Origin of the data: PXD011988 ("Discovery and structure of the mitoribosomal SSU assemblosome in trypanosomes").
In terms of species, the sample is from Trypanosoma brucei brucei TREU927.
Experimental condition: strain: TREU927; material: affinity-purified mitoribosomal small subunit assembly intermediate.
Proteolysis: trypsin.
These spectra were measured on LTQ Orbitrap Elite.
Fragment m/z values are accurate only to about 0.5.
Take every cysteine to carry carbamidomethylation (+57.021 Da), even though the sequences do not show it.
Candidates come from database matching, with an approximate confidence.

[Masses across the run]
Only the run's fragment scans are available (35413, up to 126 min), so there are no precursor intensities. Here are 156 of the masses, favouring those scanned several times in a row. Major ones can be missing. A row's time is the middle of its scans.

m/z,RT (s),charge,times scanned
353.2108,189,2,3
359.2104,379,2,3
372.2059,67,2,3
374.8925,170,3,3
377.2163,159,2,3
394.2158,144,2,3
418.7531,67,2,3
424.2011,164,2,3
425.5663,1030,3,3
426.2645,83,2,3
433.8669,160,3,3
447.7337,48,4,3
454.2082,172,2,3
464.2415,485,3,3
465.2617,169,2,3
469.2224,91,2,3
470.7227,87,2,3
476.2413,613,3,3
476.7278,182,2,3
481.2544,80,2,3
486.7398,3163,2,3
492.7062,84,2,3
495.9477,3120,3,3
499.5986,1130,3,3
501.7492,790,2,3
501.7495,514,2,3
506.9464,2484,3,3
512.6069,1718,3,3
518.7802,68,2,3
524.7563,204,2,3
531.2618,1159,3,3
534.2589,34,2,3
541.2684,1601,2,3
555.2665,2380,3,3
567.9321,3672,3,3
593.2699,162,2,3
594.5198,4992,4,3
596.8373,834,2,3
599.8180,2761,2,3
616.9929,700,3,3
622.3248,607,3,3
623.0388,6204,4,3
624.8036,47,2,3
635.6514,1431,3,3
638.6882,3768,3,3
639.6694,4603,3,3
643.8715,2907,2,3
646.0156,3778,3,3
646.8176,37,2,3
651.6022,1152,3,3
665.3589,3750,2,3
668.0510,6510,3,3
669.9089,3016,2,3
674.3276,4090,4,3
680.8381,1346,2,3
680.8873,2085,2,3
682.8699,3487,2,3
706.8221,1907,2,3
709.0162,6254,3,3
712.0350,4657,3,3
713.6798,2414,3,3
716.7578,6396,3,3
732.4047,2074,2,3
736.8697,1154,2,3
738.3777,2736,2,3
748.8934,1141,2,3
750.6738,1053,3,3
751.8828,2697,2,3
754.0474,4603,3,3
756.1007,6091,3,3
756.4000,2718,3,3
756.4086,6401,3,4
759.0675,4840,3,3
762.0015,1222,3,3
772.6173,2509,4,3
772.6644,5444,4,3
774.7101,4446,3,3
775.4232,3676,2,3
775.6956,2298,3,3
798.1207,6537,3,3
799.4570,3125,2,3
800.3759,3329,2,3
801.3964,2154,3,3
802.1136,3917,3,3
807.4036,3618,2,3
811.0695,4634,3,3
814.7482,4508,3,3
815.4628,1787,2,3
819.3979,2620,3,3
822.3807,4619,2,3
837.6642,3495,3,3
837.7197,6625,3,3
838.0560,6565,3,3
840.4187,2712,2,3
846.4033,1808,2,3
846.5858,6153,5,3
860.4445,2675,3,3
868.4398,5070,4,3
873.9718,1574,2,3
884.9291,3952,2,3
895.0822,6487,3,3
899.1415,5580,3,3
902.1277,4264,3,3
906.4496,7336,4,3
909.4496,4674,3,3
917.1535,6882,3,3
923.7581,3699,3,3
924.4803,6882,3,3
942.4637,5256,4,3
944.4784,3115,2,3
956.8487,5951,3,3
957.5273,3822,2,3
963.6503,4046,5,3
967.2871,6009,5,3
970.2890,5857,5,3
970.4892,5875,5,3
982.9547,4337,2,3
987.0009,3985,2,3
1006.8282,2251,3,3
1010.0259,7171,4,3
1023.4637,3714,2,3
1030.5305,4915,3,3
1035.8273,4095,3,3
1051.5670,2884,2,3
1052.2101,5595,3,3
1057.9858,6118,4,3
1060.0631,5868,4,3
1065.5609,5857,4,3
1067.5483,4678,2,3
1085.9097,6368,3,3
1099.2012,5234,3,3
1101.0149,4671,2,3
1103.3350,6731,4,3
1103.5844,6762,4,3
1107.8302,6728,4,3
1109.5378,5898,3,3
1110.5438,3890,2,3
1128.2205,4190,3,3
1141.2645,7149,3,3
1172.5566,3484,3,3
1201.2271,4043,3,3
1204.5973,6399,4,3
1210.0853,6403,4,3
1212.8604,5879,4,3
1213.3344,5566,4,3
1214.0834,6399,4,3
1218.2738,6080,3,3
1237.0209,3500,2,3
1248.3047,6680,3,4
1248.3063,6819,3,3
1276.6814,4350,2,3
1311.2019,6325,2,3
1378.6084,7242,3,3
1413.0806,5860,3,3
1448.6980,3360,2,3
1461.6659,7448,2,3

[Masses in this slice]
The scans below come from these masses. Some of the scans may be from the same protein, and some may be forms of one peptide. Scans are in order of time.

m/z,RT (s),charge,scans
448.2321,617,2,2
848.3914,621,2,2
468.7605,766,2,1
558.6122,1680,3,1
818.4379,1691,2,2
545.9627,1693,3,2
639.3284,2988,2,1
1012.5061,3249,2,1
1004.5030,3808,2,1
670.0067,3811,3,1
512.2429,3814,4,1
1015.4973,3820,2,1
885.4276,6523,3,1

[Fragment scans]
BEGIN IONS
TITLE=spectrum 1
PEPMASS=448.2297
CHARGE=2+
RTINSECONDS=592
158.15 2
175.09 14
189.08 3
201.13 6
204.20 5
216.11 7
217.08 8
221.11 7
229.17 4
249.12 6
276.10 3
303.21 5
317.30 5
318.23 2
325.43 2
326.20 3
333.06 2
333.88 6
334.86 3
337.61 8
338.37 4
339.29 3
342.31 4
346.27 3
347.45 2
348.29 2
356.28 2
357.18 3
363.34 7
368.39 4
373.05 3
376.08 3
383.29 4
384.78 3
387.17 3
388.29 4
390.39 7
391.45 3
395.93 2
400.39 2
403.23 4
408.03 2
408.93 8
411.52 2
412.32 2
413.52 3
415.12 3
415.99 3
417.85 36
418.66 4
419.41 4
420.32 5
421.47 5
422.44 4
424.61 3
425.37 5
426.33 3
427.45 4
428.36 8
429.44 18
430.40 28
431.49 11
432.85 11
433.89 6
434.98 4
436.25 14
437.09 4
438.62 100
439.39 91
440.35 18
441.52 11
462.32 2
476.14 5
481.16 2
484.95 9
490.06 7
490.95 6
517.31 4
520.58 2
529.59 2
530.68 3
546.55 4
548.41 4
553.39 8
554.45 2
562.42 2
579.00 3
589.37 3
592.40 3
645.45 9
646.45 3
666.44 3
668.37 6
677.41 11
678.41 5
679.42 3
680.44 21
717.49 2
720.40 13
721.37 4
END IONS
Labelled peaks: 680.44 y6+; 216.11 b2+; 204.20 y2+; 317.30 y3+; 388.29 y4+; 517.31 y5+
Possible sequences:
  TNYEALGK (50%)

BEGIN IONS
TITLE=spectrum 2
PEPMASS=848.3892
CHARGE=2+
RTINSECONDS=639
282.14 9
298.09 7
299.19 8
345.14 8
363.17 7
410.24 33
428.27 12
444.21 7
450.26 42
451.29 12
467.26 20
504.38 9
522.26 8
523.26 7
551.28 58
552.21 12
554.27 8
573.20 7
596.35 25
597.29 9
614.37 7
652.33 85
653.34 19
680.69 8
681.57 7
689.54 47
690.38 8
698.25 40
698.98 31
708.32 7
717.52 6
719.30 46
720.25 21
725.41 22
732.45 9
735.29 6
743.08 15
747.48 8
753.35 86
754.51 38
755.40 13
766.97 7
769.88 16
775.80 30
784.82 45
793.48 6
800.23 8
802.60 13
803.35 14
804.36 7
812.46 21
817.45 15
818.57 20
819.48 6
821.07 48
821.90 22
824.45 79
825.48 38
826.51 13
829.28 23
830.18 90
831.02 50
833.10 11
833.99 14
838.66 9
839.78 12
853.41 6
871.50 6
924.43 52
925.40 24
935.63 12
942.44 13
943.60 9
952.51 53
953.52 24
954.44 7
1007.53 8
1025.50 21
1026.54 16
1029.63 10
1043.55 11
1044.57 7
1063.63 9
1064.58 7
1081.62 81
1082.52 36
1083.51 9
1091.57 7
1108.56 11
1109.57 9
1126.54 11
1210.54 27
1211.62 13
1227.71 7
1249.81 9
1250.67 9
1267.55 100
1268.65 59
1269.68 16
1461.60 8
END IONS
Labelled peaks: 1267.55 y12+; 753.35 y7+; 652.33 y6+; 1081.62 y10+; 824.45 y8+; 1268.65 y12+ M+1; 551.28 y5+; 952.51 y9+; 924.43 b9-H2O+; 450.26 y4+; 698.25 y13++; 825.48 y8+ M+1; 754.51 y7+ M+1; 1082.52 y10+ M+1; 410.24 b4-H2O+; 1210.54 y11+; 596.35 b6-H2O+; 953.52 y9+ M+1; 725.41 b7-H2O+; 1025.50 b10-H2O+; 467.26 b5-H2O+; 653.34 y6+ M+1; 1026.54 b10-H2O+ M+1; 1211.62 y11+ M+1; 942.44 b9+; 451.29 y4+ M+1; 428.27 b4+; 552.21 y5+ M+1; 1126.54 b11-H2O+; 1043.55 b10+; 282.14 b3-H2O+; 943.60 b9+ M+1; 1461.60 b14+; 363.17 y3+; 614.37 b6+; 1227.71 b12-H2O+; 1044.57 b10+ M+1; 853.41 b8-H2O+; 871.50 b8+; 735.29 y7-H2O+
Possible sequences:
  EGLQGEEQATTTSESK selected as M+1 (99%)

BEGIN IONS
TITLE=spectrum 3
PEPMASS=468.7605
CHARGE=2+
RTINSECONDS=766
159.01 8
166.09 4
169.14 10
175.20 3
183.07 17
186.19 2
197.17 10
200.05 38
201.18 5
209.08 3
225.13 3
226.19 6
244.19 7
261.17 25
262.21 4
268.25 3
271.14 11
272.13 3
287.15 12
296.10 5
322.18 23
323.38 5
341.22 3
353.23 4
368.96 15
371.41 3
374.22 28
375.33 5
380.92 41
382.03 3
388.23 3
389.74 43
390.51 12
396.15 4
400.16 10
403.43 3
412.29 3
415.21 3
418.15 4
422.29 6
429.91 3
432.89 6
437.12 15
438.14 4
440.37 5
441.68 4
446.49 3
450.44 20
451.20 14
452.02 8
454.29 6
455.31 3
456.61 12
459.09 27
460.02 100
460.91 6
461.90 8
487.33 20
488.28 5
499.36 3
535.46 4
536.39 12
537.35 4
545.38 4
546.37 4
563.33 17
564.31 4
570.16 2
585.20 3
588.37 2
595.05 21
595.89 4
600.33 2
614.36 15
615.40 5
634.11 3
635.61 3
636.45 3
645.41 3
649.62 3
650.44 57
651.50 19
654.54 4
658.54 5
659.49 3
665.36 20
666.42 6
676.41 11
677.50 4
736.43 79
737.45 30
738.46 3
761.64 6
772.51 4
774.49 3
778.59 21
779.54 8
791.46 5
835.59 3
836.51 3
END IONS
Labelled peaks: 460.02 parent-H2O++; 650.44 y5+; 389.74 y6++; 374.22 y3+; 261.17 y2+; 778.59 y6+; 487.33 y4+; 651.50 y5+ M+1; 563.33 b5+; 287.15 b3+; 676.41 b6+; 159.01 b2+; 779.54 y6+ M+1; 375.33 y3+ M+1; 488.28 y4+ M+1; 545.38 b5-H2O+; 564.31 b5+ M+1; 677.50 b6+ M+1; 772.51 b7-H2O+; 835.59 y7+
Possible sequences:
  TGQYLLNK (99%)

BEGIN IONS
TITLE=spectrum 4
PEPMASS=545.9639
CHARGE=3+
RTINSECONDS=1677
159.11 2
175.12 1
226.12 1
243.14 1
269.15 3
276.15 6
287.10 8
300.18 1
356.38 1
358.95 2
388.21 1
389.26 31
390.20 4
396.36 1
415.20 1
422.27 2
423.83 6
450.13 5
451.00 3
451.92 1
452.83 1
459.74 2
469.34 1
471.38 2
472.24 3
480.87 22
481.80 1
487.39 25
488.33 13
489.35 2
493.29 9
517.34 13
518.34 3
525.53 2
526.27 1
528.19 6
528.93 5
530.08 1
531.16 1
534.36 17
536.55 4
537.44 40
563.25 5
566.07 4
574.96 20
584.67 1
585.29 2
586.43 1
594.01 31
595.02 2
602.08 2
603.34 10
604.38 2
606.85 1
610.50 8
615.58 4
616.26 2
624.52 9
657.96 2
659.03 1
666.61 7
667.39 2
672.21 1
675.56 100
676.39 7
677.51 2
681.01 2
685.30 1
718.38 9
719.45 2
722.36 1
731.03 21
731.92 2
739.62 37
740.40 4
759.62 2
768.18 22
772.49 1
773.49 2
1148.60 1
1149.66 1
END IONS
Compared with scan 3, this peptide measures about 699.36 Da heavier. Recurring here: that scan's b2+, b3+, b5+ and b6+. Moved by the same mass, divided by the ion's charge: that scan's y6++ to 739.62 (y12++ here).
Labelled peaks: 675.56 y11++; 537.44 y9++; 739.62 y12++; 389.26 y3+; 594.01 y10++; 487.39 y12-H2O+++; 480.87 y8++; 768.18 y13++; 574.96 b10++; 517.34 b9++; 488.33 y4+; 603.34 y5+; 493.29 y12+++; 718.38 y6+; 624.52 b11++; 287.10 b3+; 676.39 b6+; 423.83 y7++; 276.15 y2+; 563.25 b5+; 450.13 b4+; 390.20 y3+ M+1; 269.15 b3-H2O+; 422.27 a4+; 604.38 y5+ M+1; 719.45 y6+ M+1; 159.11 b2+; 681.01 b12++; 677.51 b6+ M+1; 489.35 y4+ M+1; 1148.60 b10+
Possible sequences:
  TGQYLLNKDDVLTR (99%)

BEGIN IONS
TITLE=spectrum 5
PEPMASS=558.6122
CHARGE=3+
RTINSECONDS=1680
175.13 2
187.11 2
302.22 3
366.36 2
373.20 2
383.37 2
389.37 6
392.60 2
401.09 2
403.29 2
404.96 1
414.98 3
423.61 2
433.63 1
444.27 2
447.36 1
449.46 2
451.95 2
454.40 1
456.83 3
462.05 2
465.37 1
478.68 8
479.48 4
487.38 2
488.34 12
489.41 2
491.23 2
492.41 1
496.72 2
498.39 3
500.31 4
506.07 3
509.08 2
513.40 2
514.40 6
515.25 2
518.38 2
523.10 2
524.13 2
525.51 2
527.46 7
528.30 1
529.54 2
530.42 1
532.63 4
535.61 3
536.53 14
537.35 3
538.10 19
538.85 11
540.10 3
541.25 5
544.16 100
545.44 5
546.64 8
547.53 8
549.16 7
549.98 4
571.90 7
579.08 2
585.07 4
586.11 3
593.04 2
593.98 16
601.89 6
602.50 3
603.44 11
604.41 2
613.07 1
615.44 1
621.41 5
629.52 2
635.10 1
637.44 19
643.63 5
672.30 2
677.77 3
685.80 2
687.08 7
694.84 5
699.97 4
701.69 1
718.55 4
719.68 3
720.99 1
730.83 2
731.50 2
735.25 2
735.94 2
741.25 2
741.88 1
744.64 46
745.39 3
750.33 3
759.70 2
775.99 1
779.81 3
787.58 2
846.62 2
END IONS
Labelled peaks: no ion series assigned
Possible sequences: no reliable match

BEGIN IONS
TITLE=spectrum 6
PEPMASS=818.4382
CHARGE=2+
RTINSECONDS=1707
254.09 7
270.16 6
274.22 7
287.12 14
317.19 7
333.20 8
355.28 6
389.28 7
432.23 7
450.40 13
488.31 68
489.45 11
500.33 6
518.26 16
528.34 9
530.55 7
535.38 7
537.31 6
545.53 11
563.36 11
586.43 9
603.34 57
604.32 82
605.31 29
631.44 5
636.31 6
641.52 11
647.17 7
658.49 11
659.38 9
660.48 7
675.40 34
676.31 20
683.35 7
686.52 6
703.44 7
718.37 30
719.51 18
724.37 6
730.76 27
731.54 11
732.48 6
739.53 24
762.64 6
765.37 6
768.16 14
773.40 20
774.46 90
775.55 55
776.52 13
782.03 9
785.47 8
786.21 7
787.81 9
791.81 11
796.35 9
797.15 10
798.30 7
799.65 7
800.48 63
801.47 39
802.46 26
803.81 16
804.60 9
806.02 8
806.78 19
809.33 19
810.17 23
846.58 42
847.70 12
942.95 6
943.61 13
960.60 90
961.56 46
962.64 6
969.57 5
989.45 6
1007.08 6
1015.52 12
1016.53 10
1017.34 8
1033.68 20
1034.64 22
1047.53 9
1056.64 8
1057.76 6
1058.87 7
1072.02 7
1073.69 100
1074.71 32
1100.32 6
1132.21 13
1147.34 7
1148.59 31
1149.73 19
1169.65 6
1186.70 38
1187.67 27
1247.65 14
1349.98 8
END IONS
The same neutral mass as scan 4, in a different charge state. The peaks in common include that scan's y3+, y4+, y5+, y6+, y9++, y11++, y12++ and y13++.
Labelled peaks: 1073.69 y9+; 960.60 y8+; 488.31 y4+; 603.34 y5+; 961.56 y8+ M+1; 846.58 y7+; 1186.70 y10+; 675.40 y11++; 1074.71 y9+ M+1; 1148.59 b10+; 718.37 y6+; 1187.67 y10+ M+1; 739.53 y12++; 1033.68 b9+; 773.40 b7-NH3+; 1149.73 b10+ M+1; 809.33 parent-H2O++; 719.51 y6+ M+1; 768.16 y13++; 1247.65 b11+; 287.12 b3+; 450.40 b4+; 847.70 y7+ M+1; 1015.52 b9-H2O+; 658.49 b6-H2O+; 489.45 y4+ M+1; 563.36 b5+; 586.43 y5-NH3+; 1349.98 y11+; 1056.64 y9-NH3+; 432.23 b4-H2O+; 535.38 a5+; 389.28 y3+; 1169.65 y10-NH3+; 1057.76 y9-NH3+ M+1; 270.16 b3-NH3+; 537.31 y9++
Possible sequences:
  TGQYLLNKDDVLTR (99%)

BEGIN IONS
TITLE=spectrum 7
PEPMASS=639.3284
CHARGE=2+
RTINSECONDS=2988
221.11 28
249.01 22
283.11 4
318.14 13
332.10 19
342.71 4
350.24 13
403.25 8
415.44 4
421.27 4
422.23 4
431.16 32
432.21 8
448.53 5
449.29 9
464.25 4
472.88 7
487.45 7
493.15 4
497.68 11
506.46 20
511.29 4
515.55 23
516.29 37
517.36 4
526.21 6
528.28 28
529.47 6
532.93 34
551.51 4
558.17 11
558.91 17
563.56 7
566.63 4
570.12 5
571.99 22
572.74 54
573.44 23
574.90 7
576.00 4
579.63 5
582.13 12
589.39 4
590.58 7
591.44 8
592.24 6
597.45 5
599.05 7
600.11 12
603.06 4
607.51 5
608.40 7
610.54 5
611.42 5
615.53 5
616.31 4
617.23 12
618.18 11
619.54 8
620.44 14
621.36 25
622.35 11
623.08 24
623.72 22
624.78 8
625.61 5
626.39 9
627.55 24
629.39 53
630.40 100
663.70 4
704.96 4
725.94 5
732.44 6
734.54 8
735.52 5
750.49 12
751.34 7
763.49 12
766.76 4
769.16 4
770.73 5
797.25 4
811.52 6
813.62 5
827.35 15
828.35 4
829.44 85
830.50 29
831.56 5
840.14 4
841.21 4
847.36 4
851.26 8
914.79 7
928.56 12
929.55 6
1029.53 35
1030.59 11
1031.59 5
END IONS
Labelled peaks: 630.40 parent-H2O++; 829.44 y7+; 1029.53 y9+; 431.16 y4+ or b4-H2O+; 830.50 y7+ M+1; 528.28 y5+; 221.11 a2+; 249.01 b2+; 332.10 b3-H2O+; 318.14 y3+; 350.24 b3+; 928.56 y8+; 617.23 b5-H2O+; 1030.59 y9+ M+1; 449.29 b4+; 529.47 y5+ M+1; 929.55 y8+ M+1; 511.29 y5-NH3+; 421.27 a4+; 847.36 b7+
Possible sequences:
  TFTVWDPIGNK (99%)

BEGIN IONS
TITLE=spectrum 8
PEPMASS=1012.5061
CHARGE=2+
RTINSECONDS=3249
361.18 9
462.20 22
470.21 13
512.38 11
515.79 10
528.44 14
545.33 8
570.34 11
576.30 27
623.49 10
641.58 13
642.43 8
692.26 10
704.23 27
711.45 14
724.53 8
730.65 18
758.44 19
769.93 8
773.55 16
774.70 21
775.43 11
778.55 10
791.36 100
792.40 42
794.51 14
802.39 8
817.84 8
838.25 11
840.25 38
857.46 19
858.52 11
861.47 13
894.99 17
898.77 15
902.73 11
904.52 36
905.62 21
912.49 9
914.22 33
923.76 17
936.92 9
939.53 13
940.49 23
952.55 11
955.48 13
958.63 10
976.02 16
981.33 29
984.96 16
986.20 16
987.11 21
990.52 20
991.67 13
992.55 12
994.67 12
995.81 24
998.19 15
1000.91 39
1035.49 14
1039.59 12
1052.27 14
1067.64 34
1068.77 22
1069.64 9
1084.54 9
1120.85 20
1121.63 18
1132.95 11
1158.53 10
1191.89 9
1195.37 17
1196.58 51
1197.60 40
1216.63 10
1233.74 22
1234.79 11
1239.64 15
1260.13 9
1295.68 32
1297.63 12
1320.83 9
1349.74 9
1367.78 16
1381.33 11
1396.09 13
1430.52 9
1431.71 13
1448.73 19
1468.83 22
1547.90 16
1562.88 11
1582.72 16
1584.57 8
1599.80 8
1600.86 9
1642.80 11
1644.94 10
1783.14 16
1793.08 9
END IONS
Labelled peaks: 791.36 y7+; 1196.58 y10+; 792.40 y7+ M+1; 1197.60 y10+ M+1; 904.52 y8+; 1067.64 y9+; 1295.68 y11+; 576.30 y5+; 704.23 y6+; 940.49 b9-NH3+; 1233.74 b11+; 462.20 y4+; 1068.77 y9+ M+1; 905.62 y8+ M+1; 1448.73 b13+; 1582.72 y14+; 711.45 b7-H2O+; 1431.71 b13-NH3+; 939.53 b9-H2O+; 1234.79 b11+ M+1; 1642.80 b15-NH3+; 1562.88 b14+; 1216.63 b11-NH3+; 1320.83 b12+
Possible sequences:
  IQSITDAVEYISQNPM[Oxidation]AK (99%)

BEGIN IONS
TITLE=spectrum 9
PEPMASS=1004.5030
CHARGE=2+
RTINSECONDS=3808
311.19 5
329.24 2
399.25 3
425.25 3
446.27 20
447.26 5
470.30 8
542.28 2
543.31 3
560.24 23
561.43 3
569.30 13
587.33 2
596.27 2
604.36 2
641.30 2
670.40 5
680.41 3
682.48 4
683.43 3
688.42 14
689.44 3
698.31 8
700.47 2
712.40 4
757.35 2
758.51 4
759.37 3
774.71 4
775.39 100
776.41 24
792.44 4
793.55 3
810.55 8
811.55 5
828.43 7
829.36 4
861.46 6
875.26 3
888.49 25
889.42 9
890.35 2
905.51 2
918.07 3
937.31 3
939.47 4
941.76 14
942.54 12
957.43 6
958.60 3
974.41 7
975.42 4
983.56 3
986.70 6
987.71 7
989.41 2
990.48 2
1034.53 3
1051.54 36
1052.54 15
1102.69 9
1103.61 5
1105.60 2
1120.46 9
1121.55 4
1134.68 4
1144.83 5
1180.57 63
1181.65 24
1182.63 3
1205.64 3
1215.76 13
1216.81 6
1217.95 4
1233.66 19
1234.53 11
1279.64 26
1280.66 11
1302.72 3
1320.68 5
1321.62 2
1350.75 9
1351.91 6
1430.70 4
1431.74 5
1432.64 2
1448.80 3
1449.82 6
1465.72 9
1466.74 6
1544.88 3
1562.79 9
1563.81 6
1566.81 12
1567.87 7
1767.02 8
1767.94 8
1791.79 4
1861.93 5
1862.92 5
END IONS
Relative to scan 8, this peptide measures about 16.01 Da lighter. Recurring here: that scan's b11+, b12+, b13+ and b14+. Moved by the same mass: scan 8's y4+ to 446.27, y5+ to 560.24, y6+ to 688.42, y7+ to 775.39, y8+ to 888.49.
Labelled peaks: 775.39 y7+; 1180.57 y10+; 1051.54 y9+; 1279.64 y11+; 888.49 y8+; 776.41 y7+ M+1; 1181.65 y10+ M+1; 560.24 y5+; 446.27 y4+; 1233.66 b11+; 1052.54 y9+ M+1; 688.42 y6+; 1215.76 b11-H2O+; 1566.81 y14+; 1280.66 y11+ M+1; 1234.53 b11+ M+1; 1350.75 y12+; 1102.69 b10-H2O+; 1465.72 y13+; 1120.46 b10+; 1562.79 b14+; 889.42 y8+ M+1; 1767.02 y16+; 810.55 b8-H2O+; 1767.94 y16+ M+1; 1567.87 y14+ M+1; 828.43 b8+; 1216.81 b11-H2O+ M+1; 1466.74 y13+ M+1; 1351.91 y12+ M+1; 1563.81 b14+ M+1; 957.43 b9+; 1861.93 b17+; 1320.68 b12+; 1431.74 b13-NH3+; 447.26 y4+ M+1; 311.19 b3-H2O+; 1862.92 b17+ M+1; 670.40 y6-H2O+; 939.47 b9-H2O+; 1430.70 b13-H2O+; 1121.55 b10+ M+1; 829.36 b8+ M+1; 712.40 b7-NH3+; 958.60 b9+ M+1; 1302.72 b12-H2O+; 1034.53 y9-NH3+; 1448.80 b13+; 425.25 b4-NH3+; 1205.64 a11+; 561.43 y5+ M+1; 689.44 y6+ M+1; 1321.62 b12+ M+1; 542.28 y5-H2O+; 641.30 b6-NH3+; 1432.64 b13-NH3+ M+1; 329.24 b3+; 757.35 y7-H2O+
Possible sequences:
  IQSITDAVEYISQNPMAK (99%)

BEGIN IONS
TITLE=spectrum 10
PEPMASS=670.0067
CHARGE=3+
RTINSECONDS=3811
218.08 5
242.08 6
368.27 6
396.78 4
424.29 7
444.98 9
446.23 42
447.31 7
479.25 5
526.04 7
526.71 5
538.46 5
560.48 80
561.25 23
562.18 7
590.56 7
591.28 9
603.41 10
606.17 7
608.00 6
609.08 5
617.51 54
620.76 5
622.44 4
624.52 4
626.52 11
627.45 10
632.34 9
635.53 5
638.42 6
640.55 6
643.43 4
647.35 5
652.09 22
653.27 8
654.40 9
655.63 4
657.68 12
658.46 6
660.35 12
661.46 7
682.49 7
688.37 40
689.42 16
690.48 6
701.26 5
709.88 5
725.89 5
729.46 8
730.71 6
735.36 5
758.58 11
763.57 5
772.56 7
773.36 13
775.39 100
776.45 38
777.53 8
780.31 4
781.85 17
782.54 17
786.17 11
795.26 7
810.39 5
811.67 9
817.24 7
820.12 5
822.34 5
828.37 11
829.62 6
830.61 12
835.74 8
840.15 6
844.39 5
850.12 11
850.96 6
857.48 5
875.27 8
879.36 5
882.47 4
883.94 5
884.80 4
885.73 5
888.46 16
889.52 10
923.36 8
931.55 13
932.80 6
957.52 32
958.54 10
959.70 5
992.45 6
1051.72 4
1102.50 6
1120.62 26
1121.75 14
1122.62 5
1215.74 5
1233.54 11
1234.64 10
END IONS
The same neutral mass as scan 9, at another charge and at about the same time. The peaks in common include that scan's b8+, b9+, b10+, b11+, y4+, y6+, y7+ and y8+.
Labelled peaks: 775.39 y7+; 560.48 y5+ or b10++; 617.51 b11++; 446.23 y4+; 688.37 y6+; 776.45 y7+ M+1; 957.52 b9+; 1120.62 b10+; 652.09 b12-H2O++; 781.85 b14++; 689.42 y6+ M+1; 888.46 y8+; 1121.75 b10+ M+1; 931.55 b17++; 830.61 b15++; 828.37 b8+; 1233.54 b11+; 958.54 b9+ M+1; 1234.64 b11+ M+1; 889.52 y8+ M+1; 444.98 y8++; 591.28 y10++; 729.46 b7+; 424.29 b4-H2O+; 447.31 y4+ M+1; 1102.50 b10-H2O+; 242.08 b2+; 479.25 b9++; 883.94 y16++; 218.08 y2+
Possible sequences:
  IQSITDAVEYISQNPMAK (99%)

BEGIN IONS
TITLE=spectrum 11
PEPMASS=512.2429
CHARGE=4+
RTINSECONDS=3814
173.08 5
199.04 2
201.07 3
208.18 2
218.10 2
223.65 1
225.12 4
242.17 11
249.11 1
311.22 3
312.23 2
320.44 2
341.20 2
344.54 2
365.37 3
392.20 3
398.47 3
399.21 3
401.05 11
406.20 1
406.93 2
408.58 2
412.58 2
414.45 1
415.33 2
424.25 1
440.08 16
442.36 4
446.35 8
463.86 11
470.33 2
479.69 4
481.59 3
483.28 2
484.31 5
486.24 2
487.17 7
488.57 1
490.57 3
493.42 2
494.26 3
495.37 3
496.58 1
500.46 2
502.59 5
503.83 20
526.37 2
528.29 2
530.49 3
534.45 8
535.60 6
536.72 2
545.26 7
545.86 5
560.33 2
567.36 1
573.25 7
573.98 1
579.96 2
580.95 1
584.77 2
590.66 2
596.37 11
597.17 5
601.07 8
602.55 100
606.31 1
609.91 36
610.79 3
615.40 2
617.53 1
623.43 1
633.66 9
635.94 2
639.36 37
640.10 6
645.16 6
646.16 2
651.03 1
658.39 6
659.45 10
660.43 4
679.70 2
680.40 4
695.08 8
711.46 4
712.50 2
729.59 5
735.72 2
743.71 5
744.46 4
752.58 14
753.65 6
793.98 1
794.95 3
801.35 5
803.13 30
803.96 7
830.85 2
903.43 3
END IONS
Labelled peaks: no ion series assigned
Possible sequences: unknown

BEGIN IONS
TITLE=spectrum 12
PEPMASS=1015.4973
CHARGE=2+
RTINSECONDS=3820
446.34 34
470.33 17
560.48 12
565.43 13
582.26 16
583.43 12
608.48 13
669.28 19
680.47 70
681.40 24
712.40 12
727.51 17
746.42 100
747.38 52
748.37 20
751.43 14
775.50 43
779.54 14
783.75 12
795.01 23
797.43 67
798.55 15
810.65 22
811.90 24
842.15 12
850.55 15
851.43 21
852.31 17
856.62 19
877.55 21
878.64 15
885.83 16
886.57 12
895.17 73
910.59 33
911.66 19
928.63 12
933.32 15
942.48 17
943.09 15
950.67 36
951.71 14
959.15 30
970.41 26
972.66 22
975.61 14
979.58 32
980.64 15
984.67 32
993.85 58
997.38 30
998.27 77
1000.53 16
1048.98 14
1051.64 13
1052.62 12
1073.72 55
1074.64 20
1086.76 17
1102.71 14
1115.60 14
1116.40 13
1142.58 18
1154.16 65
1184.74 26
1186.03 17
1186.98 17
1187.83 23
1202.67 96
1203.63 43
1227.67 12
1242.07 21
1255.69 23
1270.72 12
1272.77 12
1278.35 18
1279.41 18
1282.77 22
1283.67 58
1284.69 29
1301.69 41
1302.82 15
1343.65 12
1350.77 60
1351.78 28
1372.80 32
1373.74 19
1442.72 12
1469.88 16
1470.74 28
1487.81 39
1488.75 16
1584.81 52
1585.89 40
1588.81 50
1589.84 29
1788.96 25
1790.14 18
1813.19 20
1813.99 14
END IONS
Compared with scan 10, this peptide measures about 21.98 Da heavier. The peaks in common include that scan's y4+ and y7+. Shifted by that mass: scan 10's b7+ to 751.43, b8+ to 850.55, b9+ to 979.58, b10+ to 1142.58, b11+ to 1255.69.
Labelled peaks: 895.17 y16++; 680.47 b6+; 1350.77 y12+; 1584.81 b14+; 1588.81 y14+; 775.50 y7+; 1585.89 b14+ M+1; 1487.81 y13+; 446.34 y4+; 979.58 b9+; 959.15 y17++; 1589.84 y14+ M+1; 1351.78 y12+ M+1; 1470.74 b13+ or y13-NH3+; 1788.96 y16+; 681.40 b6+ M+1; 795.01 y14++; 1255.69 b11+; 1790.14 y16+ M+1; 1142.58 b10+; 1488.75 y13+ M+1; 980.64 b9+ M+1; 850.55 b8+; 751.43 b7+; 1051.64 y9+; 1227.67 a11+; 560.48 y5+
Possible sequences:
  IQSITDAVEYISQNPMAK plus a sodium ion in place of a proton (+21.982 Da), site not determined (90%)

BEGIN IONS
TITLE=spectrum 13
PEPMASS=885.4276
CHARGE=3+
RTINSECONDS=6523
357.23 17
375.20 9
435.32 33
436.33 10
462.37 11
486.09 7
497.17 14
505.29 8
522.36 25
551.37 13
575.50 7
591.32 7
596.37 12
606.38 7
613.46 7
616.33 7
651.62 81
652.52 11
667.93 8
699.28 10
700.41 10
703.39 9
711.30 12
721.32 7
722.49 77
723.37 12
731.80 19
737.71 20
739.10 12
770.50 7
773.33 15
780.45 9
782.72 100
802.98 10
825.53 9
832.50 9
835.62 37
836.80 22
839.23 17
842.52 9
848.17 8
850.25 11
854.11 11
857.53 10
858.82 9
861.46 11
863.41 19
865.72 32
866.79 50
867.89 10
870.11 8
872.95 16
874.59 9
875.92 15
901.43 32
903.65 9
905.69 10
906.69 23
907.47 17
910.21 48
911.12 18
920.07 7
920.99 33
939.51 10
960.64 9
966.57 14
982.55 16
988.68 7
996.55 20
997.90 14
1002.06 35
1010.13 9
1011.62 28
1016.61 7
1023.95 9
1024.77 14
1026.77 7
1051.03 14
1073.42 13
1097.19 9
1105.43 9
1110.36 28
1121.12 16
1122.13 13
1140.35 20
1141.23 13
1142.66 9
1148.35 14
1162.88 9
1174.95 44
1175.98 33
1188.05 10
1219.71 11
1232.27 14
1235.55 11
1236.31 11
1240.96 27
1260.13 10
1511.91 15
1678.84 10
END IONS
Labelled peaks: 782.72 b17++; 651.62 y5+; 722.49 y6+; 910.21 b20++; 835.62 y7+; 1002.06 b22++; 435.32 y3+; 865.72 b19-H2O++; 1110.36 b24++; 522.36 y4+; 906.69 y8+; 836.80 y7+ M+1; 1140.35 y23++; 357.23 b4-H2O+; 839.23 b18++; 966.57 b21++; 1024.77 y20++; 711.30 b15++; 723.37 y6+ M+1; 861.46 y17++; 462.37 b5+; 652.52 y5+ M+1; 1235.55 b13+; 436.33 y3+ M+1; 874.59 b19++; 375.20 b4+; 703.39 b8-H2O+; 960.64 y9-NH3+; 667.93 b14++; 721.32 b8+; 606.38 b7+
Possible sequences:
  DTSASGSDPNTSDVSAALAAIAESFLR selected as M+1 (85%)
  DTSASGSDPN[Deamidated]TSDVSAALAAIAESFLR (10%)
Either deamidation, or the instrument picked a heavier isotope.

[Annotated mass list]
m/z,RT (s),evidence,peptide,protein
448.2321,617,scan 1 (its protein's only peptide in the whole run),TNYEALGK (uncertain),"MPSS1, if the peptide is right (rests on one peptide)"
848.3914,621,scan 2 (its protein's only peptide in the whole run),EGLQGEEQATTTSESK selected as M+1,MPSS1 (rests on one peptide)
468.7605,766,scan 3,TGQYLLNK,Tb03.27F10.580
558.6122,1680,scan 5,no label,-
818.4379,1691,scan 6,TGQYLLNKDDVLTR,Tb03.27F10.580
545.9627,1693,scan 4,TGQYLLNKDDVLTR,Tb03.27F10.580
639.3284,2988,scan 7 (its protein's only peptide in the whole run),TFTVWDPIGNK,Uncharacterized protein (Q381L6) (rests on one peptide)
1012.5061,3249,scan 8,IQSITDAVEYISQNPM[Oxidation]AK,Tb03.27F10.580
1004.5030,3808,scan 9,IQSITDAVEYISQNPMAK,Tb03.27F10.580
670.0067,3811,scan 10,IQSITDAVEYISQNPMAK,Tb03.27F10.580
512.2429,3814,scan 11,no label,-
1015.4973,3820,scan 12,IQSITDAVEYISQNPMAK with a sodium ion in place of a proton (+21.982 Da); the site is not settled,Tb03.27F10.580
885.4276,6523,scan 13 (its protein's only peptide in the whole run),DTSASGSDPNTSDVSAALAAIAESFLR selected as M+1,MPSS1 (rests on one peptide)

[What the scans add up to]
- Scans 2 and 13: 2 peptides of Mitochondrial 3' processome subunit 1 (MPSS1, A0A120KVR8). These scans cover residues 389-415 and 567-582 of its 1728 residues. Scan 1 may belong here too.
- Scans 3, 4, 6, 8, 9, 10 and 12: 3 peptides of Acyl carrier protein (Tb03.27F10.580, Q57WW9). These scans cover residues 62-75 and 131-148 of its 148 residues.